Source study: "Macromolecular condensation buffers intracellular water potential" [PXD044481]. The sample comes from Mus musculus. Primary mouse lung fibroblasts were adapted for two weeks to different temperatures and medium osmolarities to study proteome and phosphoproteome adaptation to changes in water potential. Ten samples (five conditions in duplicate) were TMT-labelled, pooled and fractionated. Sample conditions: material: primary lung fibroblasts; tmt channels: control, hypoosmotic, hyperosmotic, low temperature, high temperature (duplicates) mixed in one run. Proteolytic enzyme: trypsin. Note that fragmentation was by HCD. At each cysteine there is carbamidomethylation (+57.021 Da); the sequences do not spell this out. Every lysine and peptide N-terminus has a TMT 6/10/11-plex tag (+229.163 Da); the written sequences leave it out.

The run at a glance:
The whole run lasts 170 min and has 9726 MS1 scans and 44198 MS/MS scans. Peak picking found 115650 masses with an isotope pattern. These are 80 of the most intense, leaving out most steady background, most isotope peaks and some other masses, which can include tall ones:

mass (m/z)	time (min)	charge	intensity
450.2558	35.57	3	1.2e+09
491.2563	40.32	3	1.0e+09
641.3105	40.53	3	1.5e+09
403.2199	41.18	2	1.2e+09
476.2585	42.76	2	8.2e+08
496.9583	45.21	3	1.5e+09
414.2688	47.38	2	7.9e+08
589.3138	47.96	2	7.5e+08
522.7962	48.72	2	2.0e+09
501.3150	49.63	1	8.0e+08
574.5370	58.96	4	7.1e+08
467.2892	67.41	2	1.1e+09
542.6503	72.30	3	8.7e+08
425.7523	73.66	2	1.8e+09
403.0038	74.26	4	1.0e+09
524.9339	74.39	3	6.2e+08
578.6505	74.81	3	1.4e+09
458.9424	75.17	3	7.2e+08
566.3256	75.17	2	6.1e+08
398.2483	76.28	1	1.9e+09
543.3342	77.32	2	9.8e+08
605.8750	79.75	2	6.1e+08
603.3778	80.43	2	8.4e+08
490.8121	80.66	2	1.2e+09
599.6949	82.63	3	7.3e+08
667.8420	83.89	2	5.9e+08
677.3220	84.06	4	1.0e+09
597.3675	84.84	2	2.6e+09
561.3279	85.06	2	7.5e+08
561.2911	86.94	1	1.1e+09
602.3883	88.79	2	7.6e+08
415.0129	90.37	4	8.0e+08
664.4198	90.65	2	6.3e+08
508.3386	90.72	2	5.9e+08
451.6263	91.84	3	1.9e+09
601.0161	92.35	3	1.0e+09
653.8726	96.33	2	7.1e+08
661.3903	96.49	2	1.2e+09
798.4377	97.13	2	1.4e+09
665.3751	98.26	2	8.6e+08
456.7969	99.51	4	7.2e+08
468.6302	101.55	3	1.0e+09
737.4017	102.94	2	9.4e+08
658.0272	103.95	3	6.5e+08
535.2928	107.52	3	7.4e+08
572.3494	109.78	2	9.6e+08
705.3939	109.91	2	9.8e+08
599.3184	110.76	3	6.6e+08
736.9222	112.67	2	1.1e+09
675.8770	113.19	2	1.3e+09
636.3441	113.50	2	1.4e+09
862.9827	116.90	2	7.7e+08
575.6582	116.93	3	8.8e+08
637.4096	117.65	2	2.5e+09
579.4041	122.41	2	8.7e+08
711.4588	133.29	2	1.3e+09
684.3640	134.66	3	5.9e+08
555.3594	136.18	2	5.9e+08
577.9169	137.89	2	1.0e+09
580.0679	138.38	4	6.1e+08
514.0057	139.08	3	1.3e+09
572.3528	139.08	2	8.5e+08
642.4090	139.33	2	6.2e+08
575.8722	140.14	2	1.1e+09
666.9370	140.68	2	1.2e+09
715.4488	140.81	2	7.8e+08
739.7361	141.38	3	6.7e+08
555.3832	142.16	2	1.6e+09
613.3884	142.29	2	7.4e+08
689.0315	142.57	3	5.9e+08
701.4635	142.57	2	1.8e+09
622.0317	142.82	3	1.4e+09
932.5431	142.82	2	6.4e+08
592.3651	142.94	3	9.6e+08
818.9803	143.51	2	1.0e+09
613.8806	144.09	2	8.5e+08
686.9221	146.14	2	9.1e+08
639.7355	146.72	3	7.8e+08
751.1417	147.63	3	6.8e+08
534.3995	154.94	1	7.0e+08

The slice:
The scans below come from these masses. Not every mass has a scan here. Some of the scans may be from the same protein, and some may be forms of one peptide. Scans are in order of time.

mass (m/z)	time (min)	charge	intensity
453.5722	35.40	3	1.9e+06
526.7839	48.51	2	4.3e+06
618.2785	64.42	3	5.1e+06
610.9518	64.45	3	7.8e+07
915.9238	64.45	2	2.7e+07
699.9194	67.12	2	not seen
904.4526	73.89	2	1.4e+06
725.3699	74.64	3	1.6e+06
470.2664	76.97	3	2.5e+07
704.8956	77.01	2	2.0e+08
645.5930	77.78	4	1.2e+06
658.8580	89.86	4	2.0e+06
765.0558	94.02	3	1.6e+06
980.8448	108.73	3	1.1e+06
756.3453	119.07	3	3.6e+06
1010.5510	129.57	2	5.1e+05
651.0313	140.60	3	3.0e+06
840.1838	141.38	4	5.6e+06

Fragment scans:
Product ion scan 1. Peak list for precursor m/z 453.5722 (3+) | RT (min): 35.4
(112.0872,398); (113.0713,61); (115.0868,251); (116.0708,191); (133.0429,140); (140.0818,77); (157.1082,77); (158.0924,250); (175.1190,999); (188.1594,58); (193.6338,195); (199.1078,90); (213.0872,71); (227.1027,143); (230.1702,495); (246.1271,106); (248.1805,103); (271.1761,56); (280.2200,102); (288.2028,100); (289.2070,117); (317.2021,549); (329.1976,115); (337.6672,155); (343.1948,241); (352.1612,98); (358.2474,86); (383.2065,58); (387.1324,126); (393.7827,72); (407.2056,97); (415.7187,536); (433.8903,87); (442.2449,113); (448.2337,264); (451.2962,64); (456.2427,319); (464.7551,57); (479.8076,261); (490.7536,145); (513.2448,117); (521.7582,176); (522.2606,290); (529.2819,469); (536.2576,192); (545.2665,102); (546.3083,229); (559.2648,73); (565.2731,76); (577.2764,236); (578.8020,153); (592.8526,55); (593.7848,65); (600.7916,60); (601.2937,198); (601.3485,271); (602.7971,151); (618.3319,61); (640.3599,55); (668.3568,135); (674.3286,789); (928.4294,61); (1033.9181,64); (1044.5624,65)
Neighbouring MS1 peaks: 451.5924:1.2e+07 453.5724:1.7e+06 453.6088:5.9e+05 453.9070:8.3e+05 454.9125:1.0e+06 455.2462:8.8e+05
Match: SPDRPECIR
Certainty: confident, 99%
Protein: Mediator of RNA polymerase II transcription subunit 13 (Med13, Q5SWW4)
Peaks accounted for:
112.09 → imm(R-NH3)
133.04 → imm(C(cam))
157.11 → y1-H2O
158.09 → y1-NH3
175.12 → y1
199.11 → internal PE-CO
213.09 → internal PD
227.10 → internal PE
230.17 → tag ion
271.18 → y2-NH3
288.20 → y2
289.21 → a1
317.20 → b1
337.67 → y5++
343.19 → b4++
383.21 → b5-NH3++
387.13 → internal PEC
407.21 → y6-NH3++
415.72 → y6++
448.23 → y3
456.24 → b6++
513.24 → y8-NH3++
521.76 → y8++
529.28 → b3
536.26 → b7++
559.26 → y4-H2O
577.28 → y4
668.36 → b4-NH3
674.33 → y5
928.43 → y7-NH3

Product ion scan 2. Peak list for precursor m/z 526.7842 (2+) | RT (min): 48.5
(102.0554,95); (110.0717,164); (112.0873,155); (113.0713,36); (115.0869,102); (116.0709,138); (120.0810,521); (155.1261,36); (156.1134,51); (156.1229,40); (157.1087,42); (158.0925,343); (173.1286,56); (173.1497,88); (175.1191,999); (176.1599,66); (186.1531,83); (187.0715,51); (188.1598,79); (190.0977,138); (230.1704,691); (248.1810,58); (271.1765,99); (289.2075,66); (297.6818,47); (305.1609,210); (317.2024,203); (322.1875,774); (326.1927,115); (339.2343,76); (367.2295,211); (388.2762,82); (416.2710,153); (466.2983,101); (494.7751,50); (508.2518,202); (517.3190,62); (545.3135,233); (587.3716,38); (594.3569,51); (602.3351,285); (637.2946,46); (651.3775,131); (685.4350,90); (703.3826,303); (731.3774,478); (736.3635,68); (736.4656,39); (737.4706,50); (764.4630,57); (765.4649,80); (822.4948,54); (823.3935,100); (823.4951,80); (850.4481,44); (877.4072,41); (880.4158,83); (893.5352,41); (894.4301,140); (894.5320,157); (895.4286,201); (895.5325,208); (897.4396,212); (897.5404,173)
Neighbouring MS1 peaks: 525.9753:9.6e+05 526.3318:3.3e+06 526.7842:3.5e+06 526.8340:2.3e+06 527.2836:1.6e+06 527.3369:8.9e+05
Match: SVEGEFR
Certainty: confident, 99%
Protein: 28S rRNA (uridine-N(3))-methyltransferase (Spout1, Q3UHX9)
Peaks accounted for:
102.06 → imm(E)
112.09 → imm(R-NH3)
120.08 → imm(F)
157.11 → y1-H2O
158.09 → y1-NH3
175.12 → y1
187.07 → internal EG
230.17 → tag ion
289.21 → a1
305.16 → y2-NH3
317.20 → b1
322.19 → y2
388.28 → a2
416.27 → b2
508.25 → y4
517.32 → a3
545.31 → b3
602.34 → b4
637.29 → y5
703.38 → a5
731.38 → b5
736.36 → y6
Another precursor seems to contribute: HVQGILR (2+, m/z 526.33): b2 466.30, b3 594.36, b4 651.38, y6 685.44, b5 764.46

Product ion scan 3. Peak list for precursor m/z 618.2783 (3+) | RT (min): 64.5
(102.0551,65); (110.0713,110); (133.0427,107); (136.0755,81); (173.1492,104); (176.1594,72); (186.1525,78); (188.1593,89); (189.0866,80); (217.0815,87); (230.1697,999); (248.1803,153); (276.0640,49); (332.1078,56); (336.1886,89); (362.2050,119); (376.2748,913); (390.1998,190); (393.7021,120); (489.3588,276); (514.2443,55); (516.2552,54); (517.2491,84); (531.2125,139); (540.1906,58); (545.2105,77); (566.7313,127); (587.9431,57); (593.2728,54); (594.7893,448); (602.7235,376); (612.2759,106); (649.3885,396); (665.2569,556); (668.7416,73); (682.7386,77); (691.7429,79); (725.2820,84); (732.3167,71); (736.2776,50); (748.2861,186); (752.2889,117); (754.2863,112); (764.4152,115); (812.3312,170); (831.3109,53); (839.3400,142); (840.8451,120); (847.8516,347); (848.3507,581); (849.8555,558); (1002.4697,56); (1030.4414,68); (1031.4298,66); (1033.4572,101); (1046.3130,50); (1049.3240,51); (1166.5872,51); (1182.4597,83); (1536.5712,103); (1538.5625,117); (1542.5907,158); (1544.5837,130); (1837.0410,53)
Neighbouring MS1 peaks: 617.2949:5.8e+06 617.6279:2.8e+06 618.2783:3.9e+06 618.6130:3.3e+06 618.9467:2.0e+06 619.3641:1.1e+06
Match: CCDSVSEDCIK + a sodium ion in place of a proton (+21.982 Da) (site open)
Certainty: probable, 90%
Protein: Vitamin D-binding protein (GC, Q3MHN5, Bos taurus), a common contaminant
Peaks accounted for:
133.04 → imm(C(cam))
230.17 → tag ion
362.21 → a1
376.27 → y1
390.20 → b1
489.36 → y2
594.79 → y8++
612.28 → precursor-H2O+++
649.39 → y3
665.26 → b3
732.32 → y10++
752.29 → b4
764.42 → y4
1002.47 → y6

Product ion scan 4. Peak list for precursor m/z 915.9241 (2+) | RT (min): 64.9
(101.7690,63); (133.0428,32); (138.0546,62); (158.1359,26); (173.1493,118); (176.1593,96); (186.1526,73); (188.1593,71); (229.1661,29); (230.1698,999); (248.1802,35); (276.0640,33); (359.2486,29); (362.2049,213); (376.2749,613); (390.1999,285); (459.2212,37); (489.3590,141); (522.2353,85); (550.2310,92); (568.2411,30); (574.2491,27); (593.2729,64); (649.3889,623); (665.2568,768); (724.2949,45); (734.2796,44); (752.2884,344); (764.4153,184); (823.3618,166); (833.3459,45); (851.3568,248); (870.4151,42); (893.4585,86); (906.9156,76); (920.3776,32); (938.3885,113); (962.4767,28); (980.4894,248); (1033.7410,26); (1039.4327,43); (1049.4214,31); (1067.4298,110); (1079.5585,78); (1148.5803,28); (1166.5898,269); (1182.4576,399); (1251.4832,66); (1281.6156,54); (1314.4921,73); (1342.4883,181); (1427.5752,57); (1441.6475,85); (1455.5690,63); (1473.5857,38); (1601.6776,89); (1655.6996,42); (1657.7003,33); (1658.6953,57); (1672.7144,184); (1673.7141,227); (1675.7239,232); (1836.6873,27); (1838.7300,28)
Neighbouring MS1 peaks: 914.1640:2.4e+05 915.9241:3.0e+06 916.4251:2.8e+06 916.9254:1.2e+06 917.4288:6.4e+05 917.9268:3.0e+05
Relative to scan 3, this peptide measures about 21.98 Da lighter. Shared peaks include scan 3's b1, b3, b4, y1, y2, y3 and y4. Moved by the same mass: that scan's y6 to 980.49.
Match: CCDSVSEDCIK
Certainty: confident, 99%
Protein: Vitamin D-binding protein (GC, Q3MHN5, Bos taurus), a common contaminant
Peaks accounted for:
133.04 → imm(C(cam))
230.17 → tag ion
276.06 → internal CD
359.25 → y1-NH3
362.20 → a1
376.27 → y1
390.20 → b1
489.36 → y2
522.24 → a2
550.23 → b2
649.39 → y3
665.26 → b3
724.29 → a4
734.28 → b4-H2O
752.29 → b4
764.42 → y4
823.36 → a5
833.35 → b5-H2O
851.36 → b5
893.46 → y5
906.92 → precursor-H2O++
920.38 → b6-H2O
938.39 → b6
962.48 → y6-H2O
980.49 → y6
1039.43 → a7
1049.42 → b7-H2O
1067.43 → b7
1079.56 → y7
1148.58 → y8-H2O
1166.59 → y8
1182.46 → b8
1281.62 → y9
1314.49 → a9
1342.49 → b9
1427.58 → a10
1441.65 → y10
1455.57 → b10

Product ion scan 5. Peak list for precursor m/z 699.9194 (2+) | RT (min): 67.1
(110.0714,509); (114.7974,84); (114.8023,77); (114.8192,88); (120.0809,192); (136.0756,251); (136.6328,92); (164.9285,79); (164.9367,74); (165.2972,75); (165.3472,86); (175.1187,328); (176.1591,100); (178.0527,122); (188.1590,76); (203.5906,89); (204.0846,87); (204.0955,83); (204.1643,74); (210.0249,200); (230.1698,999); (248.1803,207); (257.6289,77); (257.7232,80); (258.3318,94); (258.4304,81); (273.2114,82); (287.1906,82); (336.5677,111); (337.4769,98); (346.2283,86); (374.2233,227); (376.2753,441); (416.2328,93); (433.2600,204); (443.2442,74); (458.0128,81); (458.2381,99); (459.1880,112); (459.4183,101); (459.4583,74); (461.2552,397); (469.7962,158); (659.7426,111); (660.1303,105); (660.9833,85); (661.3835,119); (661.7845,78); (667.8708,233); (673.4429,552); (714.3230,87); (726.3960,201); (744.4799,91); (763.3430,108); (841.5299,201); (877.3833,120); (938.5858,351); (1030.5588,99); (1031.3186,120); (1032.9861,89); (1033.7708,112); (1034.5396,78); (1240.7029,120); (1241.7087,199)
Match: GSSPPAPSLK
Certainty: confident, 99%
Protein: Sortilin-related receptor (Sorl1, O88307)
Peaks accounted for:
230.17 → tag ion
287.19 → b1
346.23 → a2
374.22 → b2
376.28 → y1
433.26 → a3
443.24 → b3-H2O
461.26 → b3
469.80 → y7++
673.44 → y4
726.40 → b6
744.48 → y5
841.53 → y6
938.59 → y7

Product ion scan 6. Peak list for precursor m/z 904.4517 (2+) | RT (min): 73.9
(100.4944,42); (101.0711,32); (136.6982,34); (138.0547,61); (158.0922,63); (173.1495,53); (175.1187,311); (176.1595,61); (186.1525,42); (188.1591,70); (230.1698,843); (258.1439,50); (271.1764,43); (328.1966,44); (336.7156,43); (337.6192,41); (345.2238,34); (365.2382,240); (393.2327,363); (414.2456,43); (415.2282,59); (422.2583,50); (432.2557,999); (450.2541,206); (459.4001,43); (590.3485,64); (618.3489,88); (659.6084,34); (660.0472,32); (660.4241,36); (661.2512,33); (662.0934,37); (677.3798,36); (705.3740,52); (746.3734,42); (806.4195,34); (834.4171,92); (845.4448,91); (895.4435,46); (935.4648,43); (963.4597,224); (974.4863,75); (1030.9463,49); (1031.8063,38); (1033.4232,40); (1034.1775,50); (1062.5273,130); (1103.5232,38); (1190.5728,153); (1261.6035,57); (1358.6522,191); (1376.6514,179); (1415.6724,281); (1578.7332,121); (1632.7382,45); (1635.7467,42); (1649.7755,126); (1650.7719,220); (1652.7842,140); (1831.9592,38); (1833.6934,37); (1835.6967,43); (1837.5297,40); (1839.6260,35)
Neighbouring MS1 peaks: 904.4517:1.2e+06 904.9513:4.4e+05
Match: YGPASEEVQADSGIR
Certainty: confident, 99%
Protein: Rho guanine nucleotide exchange factor 12 (Arhgef12, Q8R4H2)
Peaks accounted for:
101.07 → imm(Q)
158.09 → y1-NH3
175.12 → y1
230.17 → tag ion
258.14 → internal SGI
271.18 → y2-NH3
328.20 → y3-NH3
345.22 → y3
365.24 → a1
393.23 → b1
414.25 → y4-H2O
415.23 → y4-NH3
422.26 → a2
432.26 → y4
450.25 → b2
590.35 → a4
618.35 → b4
677.38 → a5
705.37 → b5
746.37 → y7
806.42 → a6
834.42 → b6
845.44 → y8
895.44 → precursor-H2O++
935.46 → a7
963.46 → b7
974.49 → y9
1062.53 → b8
1103.52 → y10
1358.65 → y13
1376.65 → b11
1415.67 → y14

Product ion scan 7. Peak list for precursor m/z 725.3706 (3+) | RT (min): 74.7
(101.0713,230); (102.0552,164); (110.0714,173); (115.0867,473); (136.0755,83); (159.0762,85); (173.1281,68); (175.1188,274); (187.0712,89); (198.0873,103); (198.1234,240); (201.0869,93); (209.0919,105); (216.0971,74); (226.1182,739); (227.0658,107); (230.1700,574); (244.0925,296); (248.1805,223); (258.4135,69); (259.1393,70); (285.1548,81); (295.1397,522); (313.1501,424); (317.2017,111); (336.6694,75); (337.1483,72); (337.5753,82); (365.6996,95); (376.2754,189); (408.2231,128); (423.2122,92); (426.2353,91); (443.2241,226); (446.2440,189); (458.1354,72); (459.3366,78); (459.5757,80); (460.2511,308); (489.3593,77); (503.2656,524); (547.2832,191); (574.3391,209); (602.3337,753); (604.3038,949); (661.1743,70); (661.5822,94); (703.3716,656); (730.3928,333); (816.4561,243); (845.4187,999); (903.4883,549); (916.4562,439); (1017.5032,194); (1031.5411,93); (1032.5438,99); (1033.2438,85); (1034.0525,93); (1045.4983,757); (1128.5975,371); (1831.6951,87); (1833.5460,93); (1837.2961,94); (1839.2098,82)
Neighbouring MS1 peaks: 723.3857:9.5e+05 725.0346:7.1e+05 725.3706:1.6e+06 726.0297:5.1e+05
Match: SEGVQDAEPQSLVGSPSTR with an M+1 precursor
Certainty: confident, 99%
Protein: Rho guanine nucleotide exchange factor 12 (Arhgef12, Q8R4H2)
Peaks accounted for:
101.07 → imm(Q)
102.06 → imm(E)
159.08 → internal EG-CO
175.12 → y1
187.07 → internal EG
198.09 → internal QS-H2O
198.12 → internal PQ-CO
201.09 → internal AE
216.10 → internal QS
226.12 → internal PQ
230.17 → tag ion
244.09 → internal QD
259.14 → y2-NH3
285.15 → internal GVQ
295.14 → internal PQS-H2O
313.15 → internal PQS
317.20 → b1
426.24 → internal PQSL
443.22 → y4-NH3
446.24 → b2
460.25 → y4
503.27 → b3
547.28 → y5
574.34 → a4
602.33 → b4
604.30 → y6
703.37 → y7
730.39 → b5
816.46 → y8
845.42 → b6
903.49 → y9
916.46 → b7
1017.50 → a8
1031.54 → y10
1032.54 → y10 13C
1045.50 → b8
1128.60 → y11

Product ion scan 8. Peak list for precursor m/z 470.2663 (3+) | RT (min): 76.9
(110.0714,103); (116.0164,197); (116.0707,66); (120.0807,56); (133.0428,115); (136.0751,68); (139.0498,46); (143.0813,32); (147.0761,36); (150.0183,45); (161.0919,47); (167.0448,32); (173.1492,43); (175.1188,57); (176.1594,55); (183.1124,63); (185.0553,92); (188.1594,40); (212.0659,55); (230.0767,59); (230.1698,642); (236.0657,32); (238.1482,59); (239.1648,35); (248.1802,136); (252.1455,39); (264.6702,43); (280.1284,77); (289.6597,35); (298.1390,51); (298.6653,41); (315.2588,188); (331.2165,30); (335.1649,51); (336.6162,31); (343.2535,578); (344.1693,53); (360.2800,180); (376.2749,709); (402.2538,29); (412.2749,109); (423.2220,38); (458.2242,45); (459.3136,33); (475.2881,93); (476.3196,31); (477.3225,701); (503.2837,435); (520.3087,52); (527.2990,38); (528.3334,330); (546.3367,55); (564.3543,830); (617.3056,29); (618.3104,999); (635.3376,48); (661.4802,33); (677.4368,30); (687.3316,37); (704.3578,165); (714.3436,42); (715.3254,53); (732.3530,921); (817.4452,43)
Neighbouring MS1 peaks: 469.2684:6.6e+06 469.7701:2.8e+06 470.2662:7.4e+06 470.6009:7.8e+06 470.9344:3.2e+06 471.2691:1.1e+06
Match: LCDNLSTK
Certainty: confident, 99%
Protein: Vitamin D-binding protein (GC, Q3MHN5, Bos taurus), a common contaminant
Peaks accounted for:
133.04 → imm(C(cam))
230.08 → internal DN
230.17 → tag ion
239.16 → y2++
315.26 → a1
343.25 → b1
376.27 → y1
459.31 → y2-H2O
475.29 → a2
477.32 → y2
503.28 → b2
564.35 → y3
618.31 → b3
677.44 → y4
704.36 → a4
714.34 → b4-H2O
715.33 → b4-NH3
732.35 → b4

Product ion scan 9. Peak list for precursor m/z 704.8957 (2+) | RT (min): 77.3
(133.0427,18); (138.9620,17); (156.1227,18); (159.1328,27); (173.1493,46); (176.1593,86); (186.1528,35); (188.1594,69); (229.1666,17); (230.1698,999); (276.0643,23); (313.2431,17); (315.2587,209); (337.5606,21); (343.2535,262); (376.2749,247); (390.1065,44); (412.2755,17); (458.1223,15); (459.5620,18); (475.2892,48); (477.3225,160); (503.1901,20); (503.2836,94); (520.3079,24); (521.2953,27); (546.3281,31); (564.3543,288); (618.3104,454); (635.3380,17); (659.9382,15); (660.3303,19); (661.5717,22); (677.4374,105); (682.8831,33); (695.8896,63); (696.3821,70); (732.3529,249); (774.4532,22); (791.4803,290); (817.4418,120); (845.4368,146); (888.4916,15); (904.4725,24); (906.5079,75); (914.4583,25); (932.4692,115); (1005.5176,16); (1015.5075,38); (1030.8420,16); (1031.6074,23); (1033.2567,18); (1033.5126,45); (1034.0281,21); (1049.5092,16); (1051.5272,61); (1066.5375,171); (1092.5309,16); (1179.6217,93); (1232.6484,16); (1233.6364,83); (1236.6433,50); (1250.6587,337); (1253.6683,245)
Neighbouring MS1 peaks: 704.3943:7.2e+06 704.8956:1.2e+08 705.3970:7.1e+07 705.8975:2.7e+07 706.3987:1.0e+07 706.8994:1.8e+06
The same neutral mass as scan 8, in a different charge state and at about the same time. The peaks in common include scan 8's b1, b2, b3, b4, y1, y2, y3 and y4.
Match: LCDNLSTK
Certainty: confident, 99%
Protein: Vitamin D-binding protein (GC, Q3MHN5, Bos taurus), a common contaminant
Peaks accounted for:
133.04 → imm(C(cam))
230.17 → tag ion
276.06 → internal CD
315.26 → a1
343.25 → b1
376.27 → y1
390.11 → internal CDN
475.29 → a2
477.32 → y2
503.19 → internal CDNL
503.28 → b2
564.35 → y3
618.31 → b3
677.44 → y4
695.89 → precursor-H2O++
696.38 → precursor-NH3++
732.35 → b4
774.45 → y5-NH3
791.48 → y5
817.44 → a5
845.44 → b5
888.49 → y6-H2O
904.47 → a6
906.51 → y6
914.46 → b6-H2O
932.47 → b6
1005.52 → a7
1015.51 → b7-H2O
1033.51 → b7
1049.51 → y7-NH3
1066.54 → y7

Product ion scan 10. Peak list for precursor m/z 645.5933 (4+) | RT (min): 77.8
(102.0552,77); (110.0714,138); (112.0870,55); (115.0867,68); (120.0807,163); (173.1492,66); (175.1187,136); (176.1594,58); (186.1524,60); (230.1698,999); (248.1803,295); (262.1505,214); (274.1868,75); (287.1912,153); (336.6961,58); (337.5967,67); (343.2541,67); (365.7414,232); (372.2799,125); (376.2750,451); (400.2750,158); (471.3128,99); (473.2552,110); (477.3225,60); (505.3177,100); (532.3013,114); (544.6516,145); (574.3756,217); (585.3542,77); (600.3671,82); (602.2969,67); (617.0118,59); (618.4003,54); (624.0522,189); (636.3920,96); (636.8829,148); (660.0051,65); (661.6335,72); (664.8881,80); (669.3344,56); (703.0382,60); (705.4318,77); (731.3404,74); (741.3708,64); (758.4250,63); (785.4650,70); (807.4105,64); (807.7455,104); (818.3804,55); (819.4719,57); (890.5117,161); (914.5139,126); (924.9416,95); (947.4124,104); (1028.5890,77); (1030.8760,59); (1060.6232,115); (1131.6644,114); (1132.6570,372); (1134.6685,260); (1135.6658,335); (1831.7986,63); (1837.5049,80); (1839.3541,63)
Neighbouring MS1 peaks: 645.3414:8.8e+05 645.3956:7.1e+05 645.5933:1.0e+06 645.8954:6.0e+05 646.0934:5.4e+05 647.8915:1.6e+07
Match: QDEESEFREGVVVDRPTK with an M+1 precursor
Certainty: confident, 99%
Protein: 28S rRNA (uridine-N(3))-methyltransferase (Spout1, Q3UHX9)
Peaks accounted for:
102.06 → imm(E)
112.09 → imm(R-NH3)
120.08 → imm(F)
230.17 → tag ion
365.74 → y4++
376.28 → y1
473.26 → b2
477.32 → y2
544.65 → y12+++
574.38 → y3
600.37 → y9++
602.30 → b3
664.89 → y10++
731.34 → b4
924.94 → b14++
947.41 → b6

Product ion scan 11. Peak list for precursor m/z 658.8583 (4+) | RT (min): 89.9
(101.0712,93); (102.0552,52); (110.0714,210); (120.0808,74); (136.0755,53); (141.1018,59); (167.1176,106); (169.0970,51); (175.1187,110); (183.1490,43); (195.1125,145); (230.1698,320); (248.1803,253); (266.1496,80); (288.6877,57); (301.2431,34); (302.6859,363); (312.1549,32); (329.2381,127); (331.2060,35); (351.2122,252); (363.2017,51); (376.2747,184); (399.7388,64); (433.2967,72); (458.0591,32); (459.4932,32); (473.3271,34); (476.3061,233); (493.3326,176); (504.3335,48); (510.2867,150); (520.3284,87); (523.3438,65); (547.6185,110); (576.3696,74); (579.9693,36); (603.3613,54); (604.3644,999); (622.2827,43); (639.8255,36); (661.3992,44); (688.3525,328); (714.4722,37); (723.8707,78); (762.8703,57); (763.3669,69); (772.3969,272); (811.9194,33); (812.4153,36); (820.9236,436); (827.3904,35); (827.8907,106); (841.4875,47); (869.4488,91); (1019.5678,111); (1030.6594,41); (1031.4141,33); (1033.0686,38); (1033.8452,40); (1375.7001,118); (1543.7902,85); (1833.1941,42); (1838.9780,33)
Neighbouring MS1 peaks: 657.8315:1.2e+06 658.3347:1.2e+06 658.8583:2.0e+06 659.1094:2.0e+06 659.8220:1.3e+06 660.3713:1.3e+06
Match: VFQPPPPPPAPSGDGATEKER
Certainty: confident, 99%
Protein: Neurabin-2 (Ppp1r9b, Q6R891)
Peaks accounted for:
101.07 → imm(Q)
102.06 → imm(E)
120.08 → imm(F)
141.10 → internal PA-CO
167.12 → internal PP-CO
169.10 → internal PA
175.12 → y1
195.11 → internal PP
230.17 → tag ion
266.15 → internal PPA
301.24 → a1
329.24 → b1
363.20 → internal PPPA
476.31 → b2
510.29 → y7++
547.62 → y14+++
576.37 → a3
579.97 → y15+++
604.36 → b3
639.83 → y10++
688.35 → y11++
723.87 → y12++
772.40 → y13++
811.92 → y14-H2O++
812.42 → y14-NH3++
820.92 → y14++
869.45 → y15++
1019.57 → y7
1375.70 → y11
1543.79 → y13

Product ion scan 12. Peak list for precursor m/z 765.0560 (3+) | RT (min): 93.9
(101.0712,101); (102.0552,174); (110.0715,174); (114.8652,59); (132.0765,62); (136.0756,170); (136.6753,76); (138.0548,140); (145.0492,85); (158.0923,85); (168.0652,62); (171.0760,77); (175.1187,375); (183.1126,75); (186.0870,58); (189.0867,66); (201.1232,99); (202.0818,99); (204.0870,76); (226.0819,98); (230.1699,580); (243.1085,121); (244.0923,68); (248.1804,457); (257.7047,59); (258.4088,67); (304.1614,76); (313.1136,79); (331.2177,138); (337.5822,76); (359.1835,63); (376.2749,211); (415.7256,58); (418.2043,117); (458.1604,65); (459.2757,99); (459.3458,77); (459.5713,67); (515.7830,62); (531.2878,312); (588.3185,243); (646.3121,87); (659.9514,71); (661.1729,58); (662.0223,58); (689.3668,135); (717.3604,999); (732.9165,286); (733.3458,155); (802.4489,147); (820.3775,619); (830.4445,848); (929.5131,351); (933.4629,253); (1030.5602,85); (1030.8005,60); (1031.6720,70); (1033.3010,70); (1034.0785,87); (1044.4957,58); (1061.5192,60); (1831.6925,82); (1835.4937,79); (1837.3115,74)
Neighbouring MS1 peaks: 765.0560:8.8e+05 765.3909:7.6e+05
Match: TQEELVTSNQLSSDLNER with an M+1 precursor
Certainty: confident, 99%
Protein: Golgin subfamily A member 1 (Golga1, Q9CW79)
Peaks accounted for:
101.07 → imm(Q)
102.06 → imm(E)
158.09 → y1-NH3
171.08 → internal TS-H2O
175.12 → y1
183.11 → internal VT-H2O
189.09 → internal TS
201.12 → internal VT
202.08 → internal SN
226.08 → internal NE-H2O
230.17 → tag ion
243.11 → internal NQ
244.09 → internal NE
304.16 → y2
331.22 → b1
418.20 → y3
459.28 → b2
531.29 → y4
588.32 → b3
646.31 → y5
689.37 → a4
717.36 → b4
733.35 → y6
802.45 → a5
820.38 → y7
830.44 → b5
929.51 → b6
933.46 → y8
1030.56 → b7
1044.50 → y9-NH3
1061.52 → y9

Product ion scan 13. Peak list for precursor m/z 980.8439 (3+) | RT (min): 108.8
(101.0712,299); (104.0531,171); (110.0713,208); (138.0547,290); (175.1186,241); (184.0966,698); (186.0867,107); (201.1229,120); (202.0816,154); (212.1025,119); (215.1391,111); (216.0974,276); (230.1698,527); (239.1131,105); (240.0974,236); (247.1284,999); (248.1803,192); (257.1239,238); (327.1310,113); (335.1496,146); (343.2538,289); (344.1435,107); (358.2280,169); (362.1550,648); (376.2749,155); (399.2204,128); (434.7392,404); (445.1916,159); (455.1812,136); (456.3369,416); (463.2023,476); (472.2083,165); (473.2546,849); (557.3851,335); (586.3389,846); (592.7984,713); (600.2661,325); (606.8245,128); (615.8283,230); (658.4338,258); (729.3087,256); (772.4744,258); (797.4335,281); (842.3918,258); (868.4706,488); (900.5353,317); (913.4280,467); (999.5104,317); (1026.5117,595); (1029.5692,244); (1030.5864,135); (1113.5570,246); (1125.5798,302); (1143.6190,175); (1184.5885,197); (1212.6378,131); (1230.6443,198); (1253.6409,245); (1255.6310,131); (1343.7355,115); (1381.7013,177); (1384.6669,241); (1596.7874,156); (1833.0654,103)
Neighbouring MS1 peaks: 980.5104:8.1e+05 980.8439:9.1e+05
Match: LITTNQENSLSQQQVLALEQHCR with an M+1 precursor
Certainty: confident, 99%
Protein: Golgin subfamily A member 1 (Golga1, Q9CW79)
Peaks accounted for:
101.07 → imm(Q)
110.07 → imm(H)
175.12 → y1
230.17 → tag ion
335.15 → y2
343.25 → b1
455.18 → y3-NH3
456.34 → b2
472.21 → y3
557.39 → b3
600.27 → y4
658.43 → b4
729.31 → y5
772.47 → b5
842.39 → y6
900.54 → b6
913.43 → y7
1026.51 → y8
1029.57 → b7
1125.58 → y9
1143.62 → b8
1212.64 → b9-H2O
1230.64 → b9
1253.64 → y10
1343.74 → b10
1381.70 → y11
1596.79 → y13

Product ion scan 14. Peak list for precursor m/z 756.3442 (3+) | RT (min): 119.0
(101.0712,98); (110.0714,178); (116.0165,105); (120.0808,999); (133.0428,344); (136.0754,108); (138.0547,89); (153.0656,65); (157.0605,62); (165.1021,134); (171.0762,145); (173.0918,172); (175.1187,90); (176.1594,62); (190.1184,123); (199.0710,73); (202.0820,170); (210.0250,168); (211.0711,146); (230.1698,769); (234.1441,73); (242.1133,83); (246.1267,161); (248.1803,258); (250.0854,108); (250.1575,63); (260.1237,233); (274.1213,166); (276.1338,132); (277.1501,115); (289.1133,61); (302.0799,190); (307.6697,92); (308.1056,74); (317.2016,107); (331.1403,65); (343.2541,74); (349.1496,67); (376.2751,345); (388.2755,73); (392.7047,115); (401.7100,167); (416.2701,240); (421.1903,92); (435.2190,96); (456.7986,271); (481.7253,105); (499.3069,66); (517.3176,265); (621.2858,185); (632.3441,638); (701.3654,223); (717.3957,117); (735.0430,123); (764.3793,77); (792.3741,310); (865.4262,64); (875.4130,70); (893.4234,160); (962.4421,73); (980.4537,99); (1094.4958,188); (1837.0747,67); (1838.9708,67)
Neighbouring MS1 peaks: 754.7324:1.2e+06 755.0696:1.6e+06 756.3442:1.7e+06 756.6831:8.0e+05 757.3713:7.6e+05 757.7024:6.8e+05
Match: no reliable match

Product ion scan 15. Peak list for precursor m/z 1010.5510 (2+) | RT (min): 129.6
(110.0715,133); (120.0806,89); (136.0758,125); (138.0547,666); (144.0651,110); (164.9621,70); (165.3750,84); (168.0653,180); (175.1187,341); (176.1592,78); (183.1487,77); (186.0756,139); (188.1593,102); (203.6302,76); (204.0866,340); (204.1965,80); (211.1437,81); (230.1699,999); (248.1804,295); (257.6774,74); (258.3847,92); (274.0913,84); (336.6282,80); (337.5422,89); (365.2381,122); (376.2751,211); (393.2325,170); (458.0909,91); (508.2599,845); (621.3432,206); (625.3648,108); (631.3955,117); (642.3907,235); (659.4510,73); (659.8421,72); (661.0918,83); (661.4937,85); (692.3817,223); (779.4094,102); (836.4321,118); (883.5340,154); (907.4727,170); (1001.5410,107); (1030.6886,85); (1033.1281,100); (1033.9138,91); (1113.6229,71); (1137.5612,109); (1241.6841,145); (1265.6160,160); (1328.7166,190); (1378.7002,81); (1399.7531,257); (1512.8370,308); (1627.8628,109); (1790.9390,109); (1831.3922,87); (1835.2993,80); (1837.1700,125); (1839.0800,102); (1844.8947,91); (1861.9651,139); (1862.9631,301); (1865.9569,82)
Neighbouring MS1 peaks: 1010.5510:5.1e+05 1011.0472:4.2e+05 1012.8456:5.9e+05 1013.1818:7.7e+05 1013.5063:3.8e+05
Match: YDLASGATEQLPLSGLR
Certainty: confident, 99%
Protein: Sortilin-related receptor (Sorl1, O88307)
Peaks accounted for:
136.08 → imm(Y)
175.12 → y1
183.15 → internal LP-CO
211.14 → internal LP
230.17 → tag ion
365.24 → a1
393.23 → b1
508.26 → b2
621.34 → b3
625.36 → y6-NH3
642.39 → y6
692.38 → b4
779.41 → b5
836.43 → b6
883.53 → y8
907.47 → b7
1001.54 → precursor-H2O++
1113.62 → y10
1137.56 → b9
1241.68 → y12
1265.62 → b10
1328.72 → y13
1378.70 → b11
1399.75 → y14
1512.84 → y15
1627.86 → y16

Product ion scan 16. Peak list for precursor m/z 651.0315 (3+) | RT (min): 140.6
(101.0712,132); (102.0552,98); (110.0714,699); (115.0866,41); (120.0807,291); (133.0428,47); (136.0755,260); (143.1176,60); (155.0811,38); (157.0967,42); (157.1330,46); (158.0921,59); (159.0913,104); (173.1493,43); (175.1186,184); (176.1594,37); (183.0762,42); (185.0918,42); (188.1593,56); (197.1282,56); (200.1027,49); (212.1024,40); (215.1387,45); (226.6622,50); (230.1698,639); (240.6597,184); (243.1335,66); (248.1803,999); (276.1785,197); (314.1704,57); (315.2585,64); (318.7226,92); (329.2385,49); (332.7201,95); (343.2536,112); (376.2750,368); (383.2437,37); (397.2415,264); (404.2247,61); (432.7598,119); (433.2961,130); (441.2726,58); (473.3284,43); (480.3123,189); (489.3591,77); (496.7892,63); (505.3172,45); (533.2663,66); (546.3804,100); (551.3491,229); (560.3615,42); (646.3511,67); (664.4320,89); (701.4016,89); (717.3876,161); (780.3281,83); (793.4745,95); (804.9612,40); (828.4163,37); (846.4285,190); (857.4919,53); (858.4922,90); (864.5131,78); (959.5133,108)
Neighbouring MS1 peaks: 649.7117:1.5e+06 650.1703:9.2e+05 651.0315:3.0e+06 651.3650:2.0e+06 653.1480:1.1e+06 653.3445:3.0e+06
Match: IHALEAQIEALEQTR
Certainty: confident, 99%
Protein: Golgin subfamily A member 1 (Golga1, Q9CW79)
Peaks accounted for:
101.07 → imm(Q)
102.06 → imm(E)
110.07 → imm(H)
158.09 → y1-NH3
175.12 → y1
200.10 → internal AQ
215.14 → internal LE-CO
230.17 → tag ion
240.66 → b2++
243.13 → internal LE
276.18 → b3++
314.17 → internal ALE
315.26 → a1
332.72 → b4++
343.25 → b1
397.24 → b5++
404.22 → y3
432.76 → b6++
480.31 → b2
496.79 → b7++
533.27 → y4
551.35 → b3
646.35 → y5
664.43 → b4
701.40 → b11-NH3++
717.39 → y6
793.47 → b5
828.42 → y7-H2O
846.43 → y7
864.51 → b6
959.51 → y8

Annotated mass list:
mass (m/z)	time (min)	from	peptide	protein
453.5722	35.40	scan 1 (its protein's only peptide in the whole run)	SPDRPECIR	Med13 (rests on one peptide)
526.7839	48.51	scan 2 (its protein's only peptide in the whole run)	SVEGEFR	Spout1 (rests on one peptide)
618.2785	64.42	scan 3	CCDSVSEDCIK with a sodium ion in place of a proton (+21.982 Da) (unlocalised)	GC of Bos taurus, a contaminant
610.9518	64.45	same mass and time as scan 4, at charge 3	CCDSVSEDCIK	GC of Bos taurus, a contaminant
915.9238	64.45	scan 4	CCDSVSEDCIK	GC of Bos taurus, a contaminant
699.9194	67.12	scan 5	GSSPPAPSLK	Sorl1
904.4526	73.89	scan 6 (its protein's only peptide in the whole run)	YGPASEEVQADSGIR	Arhgef12 (rests on one peptide)
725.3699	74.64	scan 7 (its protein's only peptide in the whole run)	SEGVQDAEPQSLVGSPSTR with an M+1 precursor	Arhgef12 (rests on one peptide)
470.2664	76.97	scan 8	LCDNLSTK	GC of Bos taurus, a contaminant
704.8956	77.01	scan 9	LCDNLSTK	GC of Bos taurus, a contaminant
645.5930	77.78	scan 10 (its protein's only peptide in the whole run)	QDEESEFREGVVVDRPTK with an M+1 precursor	Spout1 (rests on one peptide)
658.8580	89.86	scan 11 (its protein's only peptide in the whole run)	VFQPPPPPPAPSGDGATEKER	Ppp1r9b (rests on one peptide)
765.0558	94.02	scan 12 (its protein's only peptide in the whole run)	TQEELVTSNQLSSDLNER with an M+1 precursor	Golga1 (rests on one peptide)
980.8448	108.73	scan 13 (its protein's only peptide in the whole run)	LITTNQENSLSQQQVLALEQHCR with an M+1 precursor	Golga1 (rests on one peptide)
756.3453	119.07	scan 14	unlabelled	-
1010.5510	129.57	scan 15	YDLASGATEQLPLSGLR	Sorl1
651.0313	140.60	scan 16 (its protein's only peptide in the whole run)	IHALEAQIEALEQTR	Golga1 (rests on one peptide)
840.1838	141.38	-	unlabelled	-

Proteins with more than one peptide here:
- Scans 2 and 10: 2 peptides of 28S rRNA (uridine-N(3))-methyltransferase (Spout1, Q3UHX9). These scans cover residues 125-131 and 184-201 of its 385 residues.
- Scans 3, 4, 8 and 9: 2 peptides of Vitamin D-binding protein (GC, Q3MHN5, Bos taurus), a common contaminant. These scans cover residues 265-275 and 284-291 of its 474 residues.
- Scans 5 and 15: 2 peptides of Sortilin-related receptor (Sorl1, O88307). These scans cover residues 772-788 and 1841-1850 of its 2215 residues.
- Scans 6 and 7: 2 peptides of Rho guanine nucleotide exchange factor 12 (Arhgef12, Q8R4H2). These scans cover residues 327-345 and 1284-1298 of its 1543 residues.
- Scans 12, 13 and 16: 3 peptides of Golgin subfamily A member 1 (Golga1, Q9CW79). These scans cover residues 212-229, 387-409 and 412-426 of its 758 residues.